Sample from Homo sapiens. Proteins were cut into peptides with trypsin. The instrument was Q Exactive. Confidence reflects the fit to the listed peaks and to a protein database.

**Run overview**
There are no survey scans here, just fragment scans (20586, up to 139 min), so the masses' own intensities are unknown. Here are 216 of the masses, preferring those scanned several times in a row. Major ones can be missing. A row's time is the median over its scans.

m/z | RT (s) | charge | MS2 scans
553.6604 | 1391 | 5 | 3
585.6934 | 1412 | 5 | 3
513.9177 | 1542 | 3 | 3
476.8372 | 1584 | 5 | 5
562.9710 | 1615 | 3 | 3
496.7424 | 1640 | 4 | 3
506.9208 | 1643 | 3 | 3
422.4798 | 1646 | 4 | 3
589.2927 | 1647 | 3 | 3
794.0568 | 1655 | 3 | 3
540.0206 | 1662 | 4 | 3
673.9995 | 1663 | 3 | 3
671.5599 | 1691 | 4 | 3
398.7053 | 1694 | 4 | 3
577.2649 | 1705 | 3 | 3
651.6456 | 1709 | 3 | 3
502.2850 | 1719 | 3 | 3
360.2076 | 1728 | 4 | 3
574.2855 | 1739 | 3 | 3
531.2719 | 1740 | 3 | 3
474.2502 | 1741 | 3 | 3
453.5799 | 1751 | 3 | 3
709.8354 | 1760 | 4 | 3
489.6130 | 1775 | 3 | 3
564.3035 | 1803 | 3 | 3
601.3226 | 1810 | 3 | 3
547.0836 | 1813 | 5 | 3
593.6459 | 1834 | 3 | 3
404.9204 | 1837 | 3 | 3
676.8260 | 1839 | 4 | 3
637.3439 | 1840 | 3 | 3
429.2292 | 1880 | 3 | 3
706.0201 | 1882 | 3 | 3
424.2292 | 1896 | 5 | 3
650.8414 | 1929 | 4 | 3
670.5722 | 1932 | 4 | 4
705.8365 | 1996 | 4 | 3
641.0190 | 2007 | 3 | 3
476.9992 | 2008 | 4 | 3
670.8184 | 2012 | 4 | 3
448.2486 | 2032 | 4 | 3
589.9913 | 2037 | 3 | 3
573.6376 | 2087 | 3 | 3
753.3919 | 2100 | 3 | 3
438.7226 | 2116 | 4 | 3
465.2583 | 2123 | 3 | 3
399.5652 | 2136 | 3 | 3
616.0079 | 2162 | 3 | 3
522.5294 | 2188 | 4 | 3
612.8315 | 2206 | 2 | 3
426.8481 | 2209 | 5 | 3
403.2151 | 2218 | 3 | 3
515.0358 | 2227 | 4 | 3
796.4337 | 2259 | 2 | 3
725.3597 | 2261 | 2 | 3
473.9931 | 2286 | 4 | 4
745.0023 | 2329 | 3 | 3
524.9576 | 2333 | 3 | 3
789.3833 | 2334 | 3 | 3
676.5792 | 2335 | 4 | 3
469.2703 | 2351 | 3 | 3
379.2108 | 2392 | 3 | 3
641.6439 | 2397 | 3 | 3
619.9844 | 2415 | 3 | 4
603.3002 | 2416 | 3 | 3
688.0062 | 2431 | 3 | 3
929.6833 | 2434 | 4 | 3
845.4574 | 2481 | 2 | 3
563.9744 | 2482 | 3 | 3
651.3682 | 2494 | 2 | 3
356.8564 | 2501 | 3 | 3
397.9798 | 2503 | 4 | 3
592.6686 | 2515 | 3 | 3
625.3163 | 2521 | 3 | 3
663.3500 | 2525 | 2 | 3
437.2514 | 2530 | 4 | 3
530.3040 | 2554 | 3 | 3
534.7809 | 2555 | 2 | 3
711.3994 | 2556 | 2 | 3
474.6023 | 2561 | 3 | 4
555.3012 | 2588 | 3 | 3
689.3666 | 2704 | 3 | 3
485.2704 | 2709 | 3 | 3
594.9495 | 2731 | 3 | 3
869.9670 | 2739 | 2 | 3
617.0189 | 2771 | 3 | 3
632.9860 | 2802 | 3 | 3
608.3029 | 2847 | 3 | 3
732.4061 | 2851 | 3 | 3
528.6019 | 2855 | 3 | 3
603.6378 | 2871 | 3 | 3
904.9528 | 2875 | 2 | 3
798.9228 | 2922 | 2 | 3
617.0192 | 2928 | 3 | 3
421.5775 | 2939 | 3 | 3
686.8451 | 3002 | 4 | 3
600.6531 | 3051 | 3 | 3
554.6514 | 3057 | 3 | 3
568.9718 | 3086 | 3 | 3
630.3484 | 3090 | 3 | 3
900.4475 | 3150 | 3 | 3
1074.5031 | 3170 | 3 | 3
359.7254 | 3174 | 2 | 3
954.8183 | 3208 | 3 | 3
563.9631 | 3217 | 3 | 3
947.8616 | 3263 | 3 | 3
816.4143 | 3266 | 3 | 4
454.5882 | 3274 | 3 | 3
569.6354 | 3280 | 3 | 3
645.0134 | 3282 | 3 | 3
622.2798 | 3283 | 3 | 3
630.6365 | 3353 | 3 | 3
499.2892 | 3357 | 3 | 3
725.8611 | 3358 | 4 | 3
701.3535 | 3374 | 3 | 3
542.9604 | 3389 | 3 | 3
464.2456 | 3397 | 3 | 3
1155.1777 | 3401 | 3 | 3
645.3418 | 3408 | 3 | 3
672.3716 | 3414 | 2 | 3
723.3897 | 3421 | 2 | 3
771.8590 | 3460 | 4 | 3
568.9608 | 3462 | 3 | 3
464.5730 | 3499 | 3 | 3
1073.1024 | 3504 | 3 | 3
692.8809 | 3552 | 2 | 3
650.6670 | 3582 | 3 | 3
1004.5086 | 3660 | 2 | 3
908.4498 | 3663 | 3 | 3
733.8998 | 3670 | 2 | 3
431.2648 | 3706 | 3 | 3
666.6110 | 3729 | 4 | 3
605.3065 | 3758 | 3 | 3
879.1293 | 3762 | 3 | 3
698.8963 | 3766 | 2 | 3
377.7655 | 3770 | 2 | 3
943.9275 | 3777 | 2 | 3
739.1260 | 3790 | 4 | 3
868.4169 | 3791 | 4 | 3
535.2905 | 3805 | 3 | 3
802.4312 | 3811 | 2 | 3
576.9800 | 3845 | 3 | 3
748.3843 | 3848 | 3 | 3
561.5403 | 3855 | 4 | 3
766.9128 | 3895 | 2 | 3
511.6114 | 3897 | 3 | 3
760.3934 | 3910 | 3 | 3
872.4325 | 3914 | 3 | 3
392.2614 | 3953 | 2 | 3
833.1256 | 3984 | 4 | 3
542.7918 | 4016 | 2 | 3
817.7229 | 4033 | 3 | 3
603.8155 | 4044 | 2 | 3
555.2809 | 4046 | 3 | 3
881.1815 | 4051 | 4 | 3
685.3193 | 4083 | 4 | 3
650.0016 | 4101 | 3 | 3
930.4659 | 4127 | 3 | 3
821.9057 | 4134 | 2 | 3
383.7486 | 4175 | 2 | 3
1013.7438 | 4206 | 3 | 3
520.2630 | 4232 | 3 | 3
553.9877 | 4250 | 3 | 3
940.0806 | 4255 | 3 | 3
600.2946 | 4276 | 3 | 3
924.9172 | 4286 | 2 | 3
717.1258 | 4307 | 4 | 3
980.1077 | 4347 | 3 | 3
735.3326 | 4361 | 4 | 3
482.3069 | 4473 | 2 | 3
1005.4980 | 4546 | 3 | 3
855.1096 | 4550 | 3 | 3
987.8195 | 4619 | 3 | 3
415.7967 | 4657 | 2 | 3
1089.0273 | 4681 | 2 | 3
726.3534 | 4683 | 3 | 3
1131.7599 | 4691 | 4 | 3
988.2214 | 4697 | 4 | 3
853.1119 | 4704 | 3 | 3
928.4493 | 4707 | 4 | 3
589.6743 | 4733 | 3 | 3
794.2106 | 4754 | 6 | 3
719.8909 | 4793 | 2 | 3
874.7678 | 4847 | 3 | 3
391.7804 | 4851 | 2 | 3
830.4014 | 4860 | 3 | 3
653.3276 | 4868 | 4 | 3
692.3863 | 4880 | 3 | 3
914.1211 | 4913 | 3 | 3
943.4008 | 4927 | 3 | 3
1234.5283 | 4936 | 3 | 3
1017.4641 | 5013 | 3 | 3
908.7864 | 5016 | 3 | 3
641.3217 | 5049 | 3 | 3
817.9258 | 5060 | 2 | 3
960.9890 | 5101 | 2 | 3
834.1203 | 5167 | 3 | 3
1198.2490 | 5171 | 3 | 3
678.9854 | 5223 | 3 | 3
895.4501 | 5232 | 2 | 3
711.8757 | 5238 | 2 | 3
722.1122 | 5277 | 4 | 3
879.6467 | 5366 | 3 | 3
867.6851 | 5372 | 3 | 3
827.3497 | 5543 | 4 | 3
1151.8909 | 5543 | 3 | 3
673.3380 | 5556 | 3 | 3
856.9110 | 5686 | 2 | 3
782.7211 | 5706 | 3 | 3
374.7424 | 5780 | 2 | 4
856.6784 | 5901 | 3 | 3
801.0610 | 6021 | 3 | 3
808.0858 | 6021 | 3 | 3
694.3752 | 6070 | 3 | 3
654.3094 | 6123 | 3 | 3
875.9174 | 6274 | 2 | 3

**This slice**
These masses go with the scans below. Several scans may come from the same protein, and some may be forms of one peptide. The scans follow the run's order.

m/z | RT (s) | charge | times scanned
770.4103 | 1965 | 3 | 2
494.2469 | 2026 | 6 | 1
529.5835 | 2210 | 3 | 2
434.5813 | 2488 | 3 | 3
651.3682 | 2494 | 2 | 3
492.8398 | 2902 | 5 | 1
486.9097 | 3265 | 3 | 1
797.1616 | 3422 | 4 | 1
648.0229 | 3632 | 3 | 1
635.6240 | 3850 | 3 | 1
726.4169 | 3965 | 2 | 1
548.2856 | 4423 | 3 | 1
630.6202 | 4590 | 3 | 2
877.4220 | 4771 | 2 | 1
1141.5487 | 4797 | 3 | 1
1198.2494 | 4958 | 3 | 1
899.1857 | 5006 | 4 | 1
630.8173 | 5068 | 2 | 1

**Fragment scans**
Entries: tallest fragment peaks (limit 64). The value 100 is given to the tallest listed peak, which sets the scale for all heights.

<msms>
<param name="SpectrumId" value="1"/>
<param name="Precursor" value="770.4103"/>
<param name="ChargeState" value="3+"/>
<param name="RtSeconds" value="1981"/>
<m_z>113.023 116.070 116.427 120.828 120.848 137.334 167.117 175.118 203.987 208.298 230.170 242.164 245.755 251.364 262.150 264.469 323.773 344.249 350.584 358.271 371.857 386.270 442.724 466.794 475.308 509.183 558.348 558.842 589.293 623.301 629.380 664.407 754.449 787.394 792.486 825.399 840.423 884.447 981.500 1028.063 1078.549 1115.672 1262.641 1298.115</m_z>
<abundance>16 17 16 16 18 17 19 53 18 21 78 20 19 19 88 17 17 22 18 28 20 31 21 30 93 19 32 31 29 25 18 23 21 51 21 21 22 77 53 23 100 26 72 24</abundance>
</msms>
Candidate: (tmt)-RK(tmt)HS(ph)PSPPPPTPTESR 0.99
Explained peaks: 175.118 y1 | 262.150 y2 | 589.293 y5 | 787.394 y7 | 884.447 y8 | 442.724 y8 2+ | 981.500 y9 | 1078.549 y10 | 1262.641 y12 | 386.270 b1 | 475.308 b4-H3PO4 2+ | 664.407 b8-H3PO4 2+ | 358.271 a1 | 623.301 internal PPTPTE | 230.170 tag ion

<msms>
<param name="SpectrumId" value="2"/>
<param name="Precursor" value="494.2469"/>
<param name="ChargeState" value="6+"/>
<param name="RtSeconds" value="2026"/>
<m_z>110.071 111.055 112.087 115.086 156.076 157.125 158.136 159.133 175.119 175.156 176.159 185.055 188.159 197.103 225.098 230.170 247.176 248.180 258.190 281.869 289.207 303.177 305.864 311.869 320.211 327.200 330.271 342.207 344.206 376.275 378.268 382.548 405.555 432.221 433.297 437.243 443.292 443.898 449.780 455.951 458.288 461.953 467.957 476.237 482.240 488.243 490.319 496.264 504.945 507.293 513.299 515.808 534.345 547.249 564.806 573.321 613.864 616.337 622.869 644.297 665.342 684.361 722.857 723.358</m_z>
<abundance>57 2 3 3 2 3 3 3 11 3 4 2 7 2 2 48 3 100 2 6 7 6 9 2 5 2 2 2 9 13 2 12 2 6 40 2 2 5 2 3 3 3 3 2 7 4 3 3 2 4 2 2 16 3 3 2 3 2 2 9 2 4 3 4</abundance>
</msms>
Candidate: no reliable match

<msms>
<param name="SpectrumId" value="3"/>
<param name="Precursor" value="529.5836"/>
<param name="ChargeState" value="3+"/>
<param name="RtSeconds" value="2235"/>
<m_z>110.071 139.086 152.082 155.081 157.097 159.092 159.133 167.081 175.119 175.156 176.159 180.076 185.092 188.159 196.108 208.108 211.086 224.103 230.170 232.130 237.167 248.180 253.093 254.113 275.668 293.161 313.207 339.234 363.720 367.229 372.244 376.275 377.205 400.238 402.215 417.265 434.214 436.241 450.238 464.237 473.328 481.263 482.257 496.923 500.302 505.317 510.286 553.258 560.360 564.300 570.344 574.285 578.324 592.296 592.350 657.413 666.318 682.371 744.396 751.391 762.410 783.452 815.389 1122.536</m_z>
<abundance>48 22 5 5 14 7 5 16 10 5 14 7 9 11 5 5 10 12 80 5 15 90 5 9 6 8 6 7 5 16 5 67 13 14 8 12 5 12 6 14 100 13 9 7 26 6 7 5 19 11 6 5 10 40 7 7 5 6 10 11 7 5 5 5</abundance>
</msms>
Candidate: not identified

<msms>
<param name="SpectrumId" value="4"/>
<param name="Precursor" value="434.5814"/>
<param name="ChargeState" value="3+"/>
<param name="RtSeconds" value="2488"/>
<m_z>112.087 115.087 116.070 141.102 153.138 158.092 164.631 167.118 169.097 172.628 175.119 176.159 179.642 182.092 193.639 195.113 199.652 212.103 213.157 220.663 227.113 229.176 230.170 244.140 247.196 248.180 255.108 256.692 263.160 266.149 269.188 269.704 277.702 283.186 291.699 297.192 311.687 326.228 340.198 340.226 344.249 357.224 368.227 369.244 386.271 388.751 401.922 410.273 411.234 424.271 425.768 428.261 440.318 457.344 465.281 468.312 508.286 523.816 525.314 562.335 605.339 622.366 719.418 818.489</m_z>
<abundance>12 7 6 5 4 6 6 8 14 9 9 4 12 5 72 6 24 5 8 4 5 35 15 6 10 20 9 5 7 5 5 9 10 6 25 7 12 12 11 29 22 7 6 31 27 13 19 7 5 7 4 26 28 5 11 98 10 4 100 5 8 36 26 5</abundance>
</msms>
Candidate: (tmt)-RVPPPALS(ph)R 0.99
Explained peaks: 175.119 y1 | 386.271 b1 | 193.639 b1 2+ | 291.699 b3 2+ | 340.226 b4 2+ | 388.751 b5 2+ | 424.271 b6 2+ | 158.092 y1-NH3 | 244.140 y2-H3PO4 | 357.224 y3-H3PO4 | 428.261 y4-H3PO4 | 255.108 y4-NH3 2+ | 525.314 y5-H3PO4 | 263.160 y5-H3PO4 2+ | 622.366 y6-H3PO4 | 311.687 y6-H3PO4 2+ | 719.418 y7-H3PO4 | 818.489 y8-H3PO4 | 468.312 b2-NH3 | 283.186 b3-NH3 2+ | 457.344 a2 | 401.922 precursor-H3PO4 3+ | 141.102 internal PA-CO | 167.118 internal PP-CO | 169.097 internal PA | 195.113 internal PP | 266.149 internal PPA | 112.087 immonium R-NH3 | 230.170 tag ion

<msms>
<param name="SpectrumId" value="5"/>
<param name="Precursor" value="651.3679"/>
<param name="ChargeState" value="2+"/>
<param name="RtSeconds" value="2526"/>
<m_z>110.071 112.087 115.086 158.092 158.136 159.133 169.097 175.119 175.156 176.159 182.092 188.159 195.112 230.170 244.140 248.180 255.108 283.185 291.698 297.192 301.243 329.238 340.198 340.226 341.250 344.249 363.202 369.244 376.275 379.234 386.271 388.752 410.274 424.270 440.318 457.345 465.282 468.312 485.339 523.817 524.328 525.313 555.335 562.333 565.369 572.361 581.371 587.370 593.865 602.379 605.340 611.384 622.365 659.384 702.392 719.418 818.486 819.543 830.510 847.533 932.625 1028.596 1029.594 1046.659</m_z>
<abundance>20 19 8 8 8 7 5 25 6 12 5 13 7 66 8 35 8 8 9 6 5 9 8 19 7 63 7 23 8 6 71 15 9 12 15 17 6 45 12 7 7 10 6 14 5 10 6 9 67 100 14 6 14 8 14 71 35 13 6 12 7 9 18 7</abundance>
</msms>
Same neutral mass as scan 4, at another charge. Recurring here: scan 4's b1, b4 2+, b5 2+, b6 2+ and y1.
Candidate: (tmt)-RVPPPALS(ph)R 0.99
Explained peaks: 175.119 y1 | 386.271 b1 | 485.339 b2 | 340.226 b4 2+ | 388.752 b5 2+ | 847.533 b6 | 424.270 b6 2+ | 158.092 y1-NH3 | 244.140 y2-H3PO4 | 255.108 y4-NH3 2+ | 525.313 y5-H3PO4 | 622.365 y6-H3PO4 | 719.418 y7-H3PO4 | 818.486 y8-H3PO4 | 468.312 b2-NH3 | 565.369 b3-NH3 | 830.510 b6-NH3 | 457.345 a2 | 819.543 a6 | 602.379 precursor-H3PO4 2+ | 169.097 internal PA | 195.112 internal PP | 363.202 internal PPPA | 379.234 internal PPAL | 112.087 immonium R-NH3 | 230.170 tag ion

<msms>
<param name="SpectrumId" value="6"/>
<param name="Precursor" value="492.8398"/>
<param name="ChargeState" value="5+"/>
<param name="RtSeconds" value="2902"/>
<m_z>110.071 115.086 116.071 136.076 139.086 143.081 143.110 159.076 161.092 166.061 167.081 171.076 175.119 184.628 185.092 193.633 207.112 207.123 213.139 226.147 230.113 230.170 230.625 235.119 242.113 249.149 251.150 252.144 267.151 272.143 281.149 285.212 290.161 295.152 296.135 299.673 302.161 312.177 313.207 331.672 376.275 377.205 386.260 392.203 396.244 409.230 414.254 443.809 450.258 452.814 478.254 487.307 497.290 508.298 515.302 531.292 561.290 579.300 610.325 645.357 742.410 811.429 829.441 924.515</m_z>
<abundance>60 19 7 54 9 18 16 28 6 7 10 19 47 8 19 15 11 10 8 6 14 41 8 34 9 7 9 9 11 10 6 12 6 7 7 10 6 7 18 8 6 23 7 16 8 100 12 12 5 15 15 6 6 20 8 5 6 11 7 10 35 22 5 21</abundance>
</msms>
Candidate: (tmt)-M(ox)TTTSAAAYGTHLS(ph)PHVPHR 0.98
Explained peaks: 175.119 y1 | 312.177 y2 | 409.230 y3 | 508.298 y4 | 645.357 y5 | 742.410 y6 | 377.205 b1 | 478.254 b2 | 579.300 b3 | 295.152 y2-NH3 | 392.203 y3-NH3 | 811.429 y7-H3PO4 | 924.515 y8-H3PO4 | 531.292 y9-H3PO4 2+ | 610.325 y11-H3PO4 2+ | 414.254 b2-CH4SO | 515.302 b3-CH4SO | 561.290 b3-H2O | 450.258 a2 | 115.086 internal AA-CO | 143.081 internal AA | 159.076 internal SA | 207.123 internal PH-CO | 230.113 internal SAA | 235.119 internal PH | 251.150 internal HL | 296.135 internal GTH | 110.071 immonium H | 136.076 immonium Y | 230.170 tag ion

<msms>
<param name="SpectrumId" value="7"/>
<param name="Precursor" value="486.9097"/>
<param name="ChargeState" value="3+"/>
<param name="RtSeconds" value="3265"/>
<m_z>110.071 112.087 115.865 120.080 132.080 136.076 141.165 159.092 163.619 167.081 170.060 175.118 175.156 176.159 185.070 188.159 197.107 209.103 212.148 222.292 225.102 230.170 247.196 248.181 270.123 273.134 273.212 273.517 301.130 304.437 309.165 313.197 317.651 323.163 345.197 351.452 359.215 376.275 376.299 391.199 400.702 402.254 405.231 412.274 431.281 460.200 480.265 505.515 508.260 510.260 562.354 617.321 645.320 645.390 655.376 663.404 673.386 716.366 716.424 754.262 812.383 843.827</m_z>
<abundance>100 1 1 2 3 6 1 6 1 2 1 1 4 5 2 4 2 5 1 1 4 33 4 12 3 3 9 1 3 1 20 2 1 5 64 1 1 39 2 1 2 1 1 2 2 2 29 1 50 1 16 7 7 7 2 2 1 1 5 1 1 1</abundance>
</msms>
Candidate: (tmt)-DYHAT(ph)WK(tmt) 0.99
Explained peaks: 376.275 y1 | 562.354 y2 | 345.197 b1 | 508.260 b2 | 645.320 b3 | 323.163 b3 2+ | 645.390 y3-H3PO4 | 716.424 y4-H3PO4 | 480.265 a2 | 617.321 a3 | 209.103 internal HA | 273.134 internal YH-CO | 301.130 internal YH | 110.071 immonium H | 136.076 immonium Y | 159.092 immonium W | 230.170 tag ion

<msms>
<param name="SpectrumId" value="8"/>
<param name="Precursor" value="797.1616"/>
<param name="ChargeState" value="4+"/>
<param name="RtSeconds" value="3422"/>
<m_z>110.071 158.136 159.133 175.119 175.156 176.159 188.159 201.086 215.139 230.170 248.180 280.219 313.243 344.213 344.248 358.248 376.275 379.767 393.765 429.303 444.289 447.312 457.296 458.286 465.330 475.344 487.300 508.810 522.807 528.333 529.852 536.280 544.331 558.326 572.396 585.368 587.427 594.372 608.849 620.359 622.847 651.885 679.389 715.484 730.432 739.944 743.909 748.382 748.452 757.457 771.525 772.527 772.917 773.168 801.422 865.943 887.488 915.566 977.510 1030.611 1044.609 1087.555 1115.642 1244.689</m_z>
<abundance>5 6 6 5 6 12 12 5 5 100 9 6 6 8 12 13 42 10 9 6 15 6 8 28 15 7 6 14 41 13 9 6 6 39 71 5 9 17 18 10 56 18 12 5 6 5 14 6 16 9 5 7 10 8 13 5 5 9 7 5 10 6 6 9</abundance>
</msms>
Candidate: (tmt)-K(tmt)GAAEEAELEDS(ph)DDEEK(tmt)PVK(tmt) 0.99
Explained peaks: 376.275 y1 | 475.344 y2 | 572.396 y3 | 465.330 y4 2+ | 529.852 y5 2+ | 594.372 y6 2+ | 651.885 y7 2+ | 587.427 b1 | 715.484 b3 | 358.248 b3 2+ | 393.765 b4 2+ | 915.566 b5 | 458.286 b5 2+ | 1044.609 b6 | 522.807 b6 2+ | 1115.642 b7 | 558.326 b7 2+ | 1244.689 b8 | 622.847 b8 2+ | 679.389 b9 2+ | 743.909 b10 2+ | 801.422 b11 2+ | 585.368 y6-H2O 2+ | 865.943 y11-H3PO4 2+ | 201.086 internal AE | 230.170 tag ion

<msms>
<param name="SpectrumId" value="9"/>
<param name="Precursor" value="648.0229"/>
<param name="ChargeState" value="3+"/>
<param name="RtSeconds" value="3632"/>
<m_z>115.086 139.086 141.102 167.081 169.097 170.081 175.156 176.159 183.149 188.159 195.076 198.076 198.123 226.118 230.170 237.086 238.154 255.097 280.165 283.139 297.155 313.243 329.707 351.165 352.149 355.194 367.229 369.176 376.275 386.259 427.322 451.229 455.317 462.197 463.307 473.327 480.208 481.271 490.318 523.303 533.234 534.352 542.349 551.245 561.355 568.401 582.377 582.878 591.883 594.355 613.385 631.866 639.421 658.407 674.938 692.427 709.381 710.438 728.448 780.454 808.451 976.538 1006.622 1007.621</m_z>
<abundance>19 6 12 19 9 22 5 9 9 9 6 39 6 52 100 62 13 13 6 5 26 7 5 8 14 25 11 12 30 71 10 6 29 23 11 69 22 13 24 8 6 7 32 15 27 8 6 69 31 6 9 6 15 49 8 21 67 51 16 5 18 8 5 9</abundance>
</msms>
Candidate: (tmt)-HNLDVVS(ph)PIPANK(tmt) 0.99
Explained peaks: 376.275 y1 | 490.318 y2 | 561.355 y3 | 658.407 y4 | 329.707 y4 2+ | 367.229 b1 | 481.271 b2 | 594.355 b3 | 709.381 b4 | 355.194 b4 2+ | 808.451 b5 | 976.538 b7-H3PO4 | 780.454 a5 | 283.139 internal PAN | 230.170 tag ion

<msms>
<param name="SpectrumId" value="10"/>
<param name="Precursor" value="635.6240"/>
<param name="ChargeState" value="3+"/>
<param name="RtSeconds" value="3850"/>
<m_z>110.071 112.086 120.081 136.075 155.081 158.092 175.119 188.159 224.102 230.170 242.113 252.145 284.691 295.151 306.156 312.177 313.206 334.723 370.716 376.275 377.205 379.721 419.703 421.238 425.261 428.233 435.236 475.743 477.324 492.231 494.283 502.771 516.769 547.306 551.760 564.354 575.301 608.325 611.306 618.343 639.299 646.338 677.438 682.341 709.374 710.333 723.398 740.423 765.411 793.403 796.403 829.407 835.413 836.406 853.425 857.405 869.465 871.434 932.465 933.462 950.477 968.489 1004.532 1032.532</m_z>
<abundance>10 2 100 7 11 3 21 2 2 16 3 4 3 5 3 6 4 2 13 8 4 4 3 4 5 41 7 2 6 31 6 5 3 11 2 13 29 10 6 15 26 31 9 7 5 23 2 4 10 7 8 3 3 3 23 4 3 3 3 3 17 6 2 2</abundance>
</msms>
Candidate: (tmt)-M(ox)DFAFPGSTNS(ph)LHR 0.98
Explained peaks: 175.119 y1 | 312.177 y2 | 425.261 y3 | 377.205 b1 | 492.231 b2 | 639.299 b3 | 710.333 b4 | 857.405 b5 | 158.092 y1-NH3 | 295.151 y2-NH3 | 494.283 y4-H3PO4 | 608.325 y5-H3PO4 | 709.374 y6-H3PO4 | 796.403 y7-H3PO4 | 853.425 y8-H3PO4 | 950.477 y9-H3PO4 | 475.743 y9-H3PO4 2+ | 428.233 b2-CH4SO | 575.301 b3-CH4SO | 646.338 b4-CH4SO | 793.403 b5-CH4SO | 611.306 a3 | 682.341 a4 | 829.407 a5 | 155.081 internal PG | 224.102 internal PGS-H2O | 242.113 internal PGS | 110.071 immonium H | 112.086 immonium R-NH3 | 120.081 immonium F | 230.170 tag ion

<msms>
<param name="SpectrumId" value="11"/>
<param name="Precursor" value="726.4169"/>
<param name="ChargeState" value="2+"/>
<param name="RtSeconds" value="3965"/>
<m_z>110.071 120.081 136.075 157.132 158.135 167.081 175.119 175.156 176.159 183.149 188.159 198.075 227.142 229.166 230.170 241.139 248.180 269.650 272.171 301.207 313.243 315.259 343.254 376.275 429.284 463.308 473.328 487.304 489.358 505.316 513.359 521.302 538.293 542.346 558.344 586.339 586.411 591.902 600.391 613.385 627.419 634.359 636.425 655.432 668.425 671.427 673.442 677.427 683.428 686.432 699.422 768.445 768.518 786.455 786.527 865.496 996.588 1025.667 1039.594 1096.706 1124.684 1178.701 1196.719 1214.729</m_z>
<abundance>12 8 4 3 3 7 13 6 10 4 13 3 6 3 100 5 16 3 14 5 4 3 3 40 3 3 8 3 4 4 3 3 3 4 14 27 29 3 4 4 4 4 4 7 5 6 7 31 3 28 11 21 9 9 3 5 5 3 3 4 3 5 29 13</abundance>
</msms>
Candidate: (tmt)-NELLS(ph)PLK(tmt) 0.99
Explained peaks: 376.275 y1 | 489.358 y2 | 586.411 y3 | 586.339 b3 | 699.422 b4 | 655.432 y4-H3PO4 | 768.518 y5-H3PO4 | 768.445 b5-H3PO4 | 865.496 b6-H3PO4 | 558.344 a3 | 671.427 a4 | 677.427 precursor-H3PO4 2+ | 230.170 tag ion

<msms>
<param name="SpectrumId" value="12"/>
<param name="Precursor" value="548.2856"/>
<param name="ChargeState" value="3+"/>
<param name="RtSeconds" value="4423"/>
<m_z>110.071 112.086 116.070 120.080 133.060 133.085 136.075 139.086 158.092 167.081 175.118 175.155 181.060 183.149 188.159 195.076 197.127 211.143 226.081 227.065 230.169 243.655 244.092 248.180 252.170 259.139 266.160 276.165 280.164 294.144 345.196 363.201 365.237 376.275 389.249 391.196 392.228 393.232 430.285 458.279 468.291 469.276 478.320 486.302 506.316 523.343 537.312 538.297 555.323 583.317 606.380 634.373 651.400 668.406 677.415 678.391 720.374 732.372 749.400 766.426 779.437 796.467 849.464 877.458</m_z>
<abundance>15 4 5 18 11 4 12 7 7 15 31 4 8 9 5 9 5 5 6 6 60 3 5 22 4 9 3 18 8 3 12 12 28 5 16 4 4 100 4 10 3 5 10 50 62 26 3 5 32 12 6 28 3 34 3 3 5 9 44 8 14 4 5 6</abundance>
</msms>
Candidate: (tmt)-YLQDQLS(ph)PLTR 0.99
Explained peaks: 175.118 y1 | 276.165 y2 | 389.249 y3 | 486.302 y4 | 243.655 y4 2+ | 393.232 b1 | 506.316 b2 | 634.373 b3 | 749.400 b4 | 877.458 b5 | 158.092 y1-NH3 | 259.139 y2-NH3 | 468.291 y4-H2O | 469.276 y4-NH3 | 555.323 y5-H3PO4 | 668.406 y6-H3PO4 | 796.467 y7-H3PO4 | 732.372 b4-NH3 | 365.237 a1 | 478.320 a2 | 606.380 a3 | 849.464 a5 | 183.149 internal PL-CO | 211.143 internal PL | 244.092 internal QD | 112.086 immonium R-NH3 | 136.075 immonium Y | 230.169 tag ion

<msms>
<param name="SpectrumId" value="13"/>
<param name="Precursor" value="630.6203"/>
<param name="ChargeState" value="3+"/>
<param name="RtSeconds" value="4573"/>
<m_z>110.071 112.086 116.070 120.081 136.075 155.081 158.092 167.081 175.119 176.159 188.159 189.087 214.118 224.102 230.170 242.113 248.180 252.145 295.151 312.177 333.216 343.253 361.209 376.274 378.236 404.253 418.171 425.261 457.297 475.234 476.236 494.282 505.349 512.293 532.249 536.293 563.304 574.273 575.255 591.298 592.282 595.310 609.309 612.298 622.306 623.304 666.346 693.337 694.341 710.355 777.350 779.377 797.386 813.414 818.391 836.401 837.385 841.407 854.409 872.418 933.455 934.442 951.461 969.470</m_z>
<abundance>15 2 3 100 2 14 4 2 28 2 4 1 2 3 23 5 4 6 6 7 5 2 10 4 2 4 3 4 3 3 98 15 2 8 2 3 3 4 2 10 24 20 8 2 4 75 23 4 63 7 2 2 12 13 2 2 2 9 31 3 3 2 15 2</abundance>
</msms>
Against scan 10, this peptide measures about 15.01 Da lighter. Shared peaks include scan 10's y1, y2 and y3.
Candidate: (tmt)-MDFAFPGSTN(deam)S(ph)LHR 0.90
Explained peaks: 175.119 y1 | 312.177 y2 | 425.261 y3 | 361.209 b1 | 476.236 b2 | 623.304 b3 | 694.341 b4 | 841.407 b5 | 158.092 y1-NH3 | 295.151 y2-NH3 | 494.282 y4-H3PO4 | 609.309 y5-H3PO4 | 710.355 y6-H3PO4 | 797.386 y7-H3PO4 | 854.409 y8-H3PO4 | 951.461 y9-H3PO4 | 333.216 a1 | 595.310 a3 | 666.346 a4 | 813.414 a5 | 155.081 internal PG | 189.087 internal ST | 224.102 internal PGS-H2O | 242.113 internal PGS | 110.071 immonium H | 112.086 immonium R-NH3 | 120.081 immonium F | 230.170 tag ion

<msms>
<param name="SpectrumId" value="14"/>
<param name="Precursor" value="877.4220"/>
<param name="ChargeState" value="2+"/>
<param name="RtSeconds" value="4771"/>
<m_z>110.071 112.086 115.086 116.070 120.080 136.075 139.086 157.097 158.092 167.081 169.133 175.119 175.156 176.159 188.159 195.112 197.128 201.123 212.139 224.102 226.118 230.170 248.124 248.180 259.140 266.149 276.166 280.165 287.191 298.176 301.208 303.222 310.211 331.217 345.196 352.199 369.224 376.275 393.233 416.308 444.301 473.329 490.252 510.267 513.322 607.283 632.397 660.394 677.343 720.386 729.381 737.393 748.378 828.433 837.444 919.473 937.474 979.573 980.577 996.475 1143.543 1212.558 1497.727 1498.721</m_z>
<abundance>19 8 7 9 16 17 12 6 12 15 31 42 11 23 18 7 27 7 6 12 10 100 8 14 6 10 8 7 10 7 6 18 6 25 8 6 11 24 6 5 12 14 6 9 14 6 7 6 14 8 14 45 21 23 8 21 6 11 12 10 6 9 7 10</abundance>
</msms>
Candidate: (tmt)-TLS(ph)FGSDLNYATR 0.99
Explained peaks: 175.119 y1 | 276.166 y2 | 510.267 y4 | 737.393 y6 | 996.475 y9 | 1143.543 y10 | 331.217 b1 | 444.301 b2 | 158.092 y1-NH3 | 259.140 y2-NH3 | 607.283 y5-NH3 | 1212.558 y11-H3PO4 | 513.322 b3-H3PO4 | 660.394 b4-H3PO4 | 919.473 b7-H3PO4 | 303.222 a1 | 416.308 a2 | 828.433 precursor-H3PO4 2+ | 112.086 immonium R-NH3 | 120.080 immonium F | 136.075 immonium Y | 230.170 tag ion

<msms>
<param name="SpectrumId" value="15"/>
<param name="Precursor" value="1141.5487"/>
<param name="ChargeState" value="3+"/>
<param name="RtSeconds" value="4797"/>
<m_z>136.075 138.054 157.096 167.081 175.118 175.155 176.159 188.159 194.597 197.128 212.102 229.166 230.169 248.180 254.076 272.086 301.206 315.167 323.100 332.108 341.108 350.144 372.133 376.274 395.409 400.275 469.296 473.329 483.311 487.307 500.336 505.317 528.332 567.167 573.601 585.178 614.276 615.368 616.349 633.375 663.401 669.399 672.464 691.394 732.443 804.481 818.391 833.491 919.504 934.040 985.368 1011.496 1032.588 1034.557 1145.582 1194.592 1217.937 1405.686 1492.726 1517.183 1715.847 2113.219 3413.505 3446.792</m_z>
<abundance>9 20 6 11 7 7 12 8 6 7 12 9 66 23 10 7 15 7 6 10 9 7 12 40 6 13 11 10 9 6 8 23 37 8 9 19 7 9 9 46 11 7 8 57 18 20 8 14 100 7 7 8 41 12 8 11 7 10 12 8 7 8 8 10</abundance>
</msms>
Candidate: (tmt)-GIQYIDLSS(ph)DSEDVVSPNC(cam)SNTVQEK(tmt) 0.40; else (tmt)-GIQYIDLS(ph)SDSEDVVSPNC(cam)SNTVQEK(tmt) 0.25; else (tmt)-GIQYIDLSSDS(ph)EDVVSPNC(cam)SNTVQEK(tmt) 0.20; else (tmt)-GIQYIDLSSDSEDVVS(ph)PNC(cam)SNTVQEK(tmt) 0.05
The doubt is over which residue is modified.
Explained peaks under the best match: 376.274 y1 | 505.317 y2 | 633.375 y3 | 732.443 y4 | 833.491 y5 | 1034.557 y7 | 1194.592 y8 | 1405.686 y10 | 1492.726 y11 | 400.275 b2 | 528.332 b3 | 691.394 b4 | 804.481 b5 | 919.504 b6 | 1032.588 b7 | 487.307 y2-H2O | 615.368 y3-H2O | 616.349 y3-NH3 | 500.336 a3 | 663.401 a4 | 212.102 internal PN | 315.167 internal NTV | 332.108 internal DSE | 372.133 internal PNC(cam) | 136.075 immonium Y | 230.169 tag ion

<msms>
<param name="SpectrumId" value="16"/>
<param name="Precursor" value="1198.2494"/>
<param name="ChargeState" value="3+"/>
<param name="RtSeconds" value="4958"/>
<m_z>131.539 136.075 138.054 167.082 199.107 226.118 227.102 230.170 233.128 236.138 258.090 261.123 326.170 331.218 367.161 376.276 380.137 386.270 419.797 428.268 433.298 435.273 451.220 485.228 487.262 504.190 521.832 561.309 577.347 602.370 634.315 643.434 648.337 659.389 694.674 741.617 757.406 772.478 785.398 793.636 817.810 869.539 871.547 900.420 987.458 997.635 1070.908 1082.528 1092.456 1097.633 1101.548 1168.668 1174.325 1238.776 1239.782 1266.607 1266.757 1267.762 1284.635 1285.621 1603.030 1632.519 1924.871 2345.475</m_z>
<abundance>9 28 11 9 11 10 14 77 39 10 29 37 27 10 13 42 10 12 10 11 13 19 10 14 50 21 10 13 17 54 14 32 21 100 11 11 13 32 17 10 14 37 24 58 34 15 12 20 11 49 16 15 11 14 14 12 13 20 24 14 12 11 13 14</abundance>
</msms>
Candidate: (tmt)-ETTSHNSLTTPC(cam)Y(ph)TPYYVAPEVLGPEK(tmt) 0.25; else (tmt)-ETTSHNSLTTPC(cam)YTPY(ph)YVAPEVLGPEK(tmt) 0.15; else (tmt)-ETTSHNSLTT(ph)PC(cam)YTPYYVAPEVLGPEK(tmt) 0.15; else (tmt)-ETTSHNSLTTPC(cam)YTPYY(ph)VAPEVLGPEK(tmt) 0.10
The doubt is over which residue is modified.
Explained peaks under the best match: 376.276 y1 | 602.370 y3 | 659.389 y4 | 772.478 y5 | 871.547 y6 | 1097.633 y8 | 1168.668 y9 | 1267.762 y10 | 561.309 b3 | 648.337 b4 | 785.398 b5 | 485.228 b7-NH3 2+ | 1082.528 b8-NH3 | 1284.635 b10-NH3 | 331.218 a1 | 757.406 a5 | 326.170 internal PEV | 136.075 immonium Y | 230.170 tag ion

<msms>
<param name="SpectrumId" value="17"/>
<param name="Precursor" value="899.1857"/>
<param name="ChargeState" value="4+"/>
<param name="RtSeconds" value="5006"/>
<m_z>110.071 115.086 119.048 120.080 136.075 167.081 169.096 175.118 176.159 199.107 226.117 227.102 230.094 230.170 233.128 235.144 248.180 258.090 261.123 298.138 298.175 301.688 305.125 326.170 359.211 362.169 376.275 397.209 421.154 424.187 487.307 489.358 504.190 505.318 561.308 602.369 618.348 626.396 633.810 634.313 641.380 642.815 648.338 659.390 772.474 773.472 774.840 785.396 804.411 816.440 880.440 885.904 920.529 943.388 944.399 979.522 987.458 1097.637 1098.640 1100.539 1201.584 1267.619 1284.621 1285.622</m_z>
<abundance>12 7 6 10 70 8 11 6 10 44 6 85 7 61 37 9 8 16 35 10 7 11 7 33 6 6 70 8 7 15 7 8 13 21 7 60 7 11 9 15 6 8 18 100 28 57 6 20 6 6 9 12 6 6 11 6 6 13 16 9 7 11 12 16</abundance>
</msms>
Candidate: (tmt)-ETTSHN(deam)S(ph)LTTPC(cam)YTPYYVAPEVLGPEK(tmt) 0.70
Explained peaks: 376.275 y1 | 505.318 y2 | 602.369 y3 | 301.688 y3 2+ | 659.390 y4 | 772.474 y5 | 1097.637 y8 | 359.211 b1 | 561.308 b3 | 648.338 b4 | 785.396 b5 | 487.307 y2-H2O | 641.380 y4-H2O | 1284.621 b10-H3PO4 | 642.815 b10-H3PO4 2+ | 943.388 b14-H2O 2+ | 169.096 internal AP | 199.107 internal TP | 227.102 internal PE | 230.094 internal PC(cam)-CO | 233.128 internal PY-CO | 258.090 internal PC(cam) | 261.123 internal PY | 298.138 internal APE | 326.170 internal PEV | 362.169 internal YTP | 397.209 internal VAPE | 421.154 internal PC(cam)Y | 424.187 internal PYY | 110.071 immonium H | 136.075 immonium Y | 230.170 tag ion | 1098.640 y8 M+1 | 1285.622 b10-H3PO4 M+1

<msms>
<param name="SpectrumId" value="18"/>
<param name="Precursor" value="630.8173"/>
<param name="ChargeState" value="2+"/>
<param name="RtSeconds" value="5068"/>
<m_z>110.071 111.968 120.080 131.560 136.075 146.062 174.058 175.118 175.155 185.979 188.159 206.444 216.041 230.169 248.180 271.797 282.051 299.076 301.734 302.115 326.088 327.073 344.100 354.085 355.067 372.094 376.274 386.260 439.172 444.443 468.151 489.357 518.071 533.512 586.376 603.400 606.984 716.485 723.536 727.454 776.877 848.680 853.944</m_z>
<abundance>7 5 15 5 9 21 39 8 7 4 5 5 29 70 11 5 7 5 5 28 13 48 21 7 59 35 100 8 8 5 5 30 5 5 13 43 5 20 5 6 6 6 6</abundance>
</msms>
Candidate: (ac)-MQY(ph)LNIK(tmt) 0.99
Explained peaks: 376.274 y1 | 489.357 y2 | 603.400 y3 | 716.485 y4 | 174.058 b1 | 302.115 b2 | 586.376 y3-NH3 | 146.062 a1 | 344.100 internal QY(ph)-CO | 372.094 internal QY(ph) | 136.075 immonium Y | 216.041 immonium Y(ph) | 230.169 tag ion

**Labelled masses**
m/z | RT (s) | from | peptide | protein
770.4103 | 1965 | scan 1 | (tmt)-RK(tmt)HS(ph)PSPPPPTPTESR | SMARCC1
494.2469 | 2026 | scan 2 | unlabelled | -
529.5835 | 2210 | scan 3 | unlabelled | -
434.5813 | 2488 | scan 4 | (tmt)-RVPPPALS(ph)R | EIF3A
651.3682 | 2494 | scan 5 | (tmt)-RVPPPALS(ph)R | EIF3A
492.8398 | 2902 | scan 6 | (tmt)-M(ox)TTTSAAAYGTHLS(ph)PHVPHR | ITGB4
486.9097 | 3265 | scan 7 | (tmt)-DYHAT(ph)WK(tmt) | ARHGAP5
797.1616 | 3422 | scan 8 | (tmt)-K(tmt)GAAEEAELEDS(ph)DDEEK(tmt)PVK(tmt) | TFIP11
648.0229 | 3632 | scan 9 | (tmt)-HNLDVVS(ph)PIPANK(tmt) | ARHGAP5
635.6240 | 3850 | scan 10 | (tmt)-M(ox)DFAFPGSTNS(ph)LHR | ITGB4
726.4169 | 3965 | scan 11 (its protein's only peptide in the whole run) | (tmt)-NELLS(ph)PLK(tmt) | AFF3 (rests on one peptide)
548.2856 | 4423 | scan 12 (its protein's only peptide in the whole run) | (tmt)-YLQDQLS(ph)PLTR | TNIP1 (rests on one peptide)
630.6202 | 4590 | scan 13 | (tmt)-MDFAFPGSTN(deam)S(ph)LHR | ITGB4
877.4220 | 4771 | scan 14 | (tmt)-TLS(ph)FGSDLNYATR | EIF3A
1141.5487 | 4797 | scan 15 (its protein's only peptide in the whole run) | (tmt)-GIQYIDLSS(ph)DSEDVVSPNC(cam)SNTVQEK(tmt) (site uncertain) | SMARCAD1 (rests on one peptide)
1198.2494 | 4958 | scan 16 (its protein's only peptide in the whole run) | (tmt)-ETTSHNSLTTPC(cam)Y(ph)TPYYVAPEVLGPEK(tmt) (only a guess) | MAPKAPK2, if the peptide is right (rests on one peptide)
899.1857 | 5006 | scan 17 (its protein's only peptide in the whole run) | (tmt)-ETTSHN(deam)S(ph)LTTPC(cam)YTPYYVAPEVLGPEK(tmt) (uncertain) | MAPKAPK2, if the peptide is right (rests on one peptide)
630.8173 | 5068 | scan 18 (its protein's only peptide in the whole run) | (ac)-MQY(ph)LNIK(tmt) | JAK1 (rests on one peptide)

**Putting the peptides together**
- Scans 4, 5 and 14: 2 peptides of Eukaryotic translation initiation factor 3 subunit A (EIF3A, Q14152). These scans cover residues 490-502 and 1329-1337 of its 1382 residues.
- Scans 6, 10 and 13: 2 peptides of Integrin beta-4 (ITGB4, P16144). These scans cover residues 1447-1480 of its 1822 residues.
- Scans 7 and 9: 2 peptides of Rho GTPase-activating protein 5 (ARHGAP5, Q13017). These scans cover residues 285-291 and 759-771 of its 1502 residues.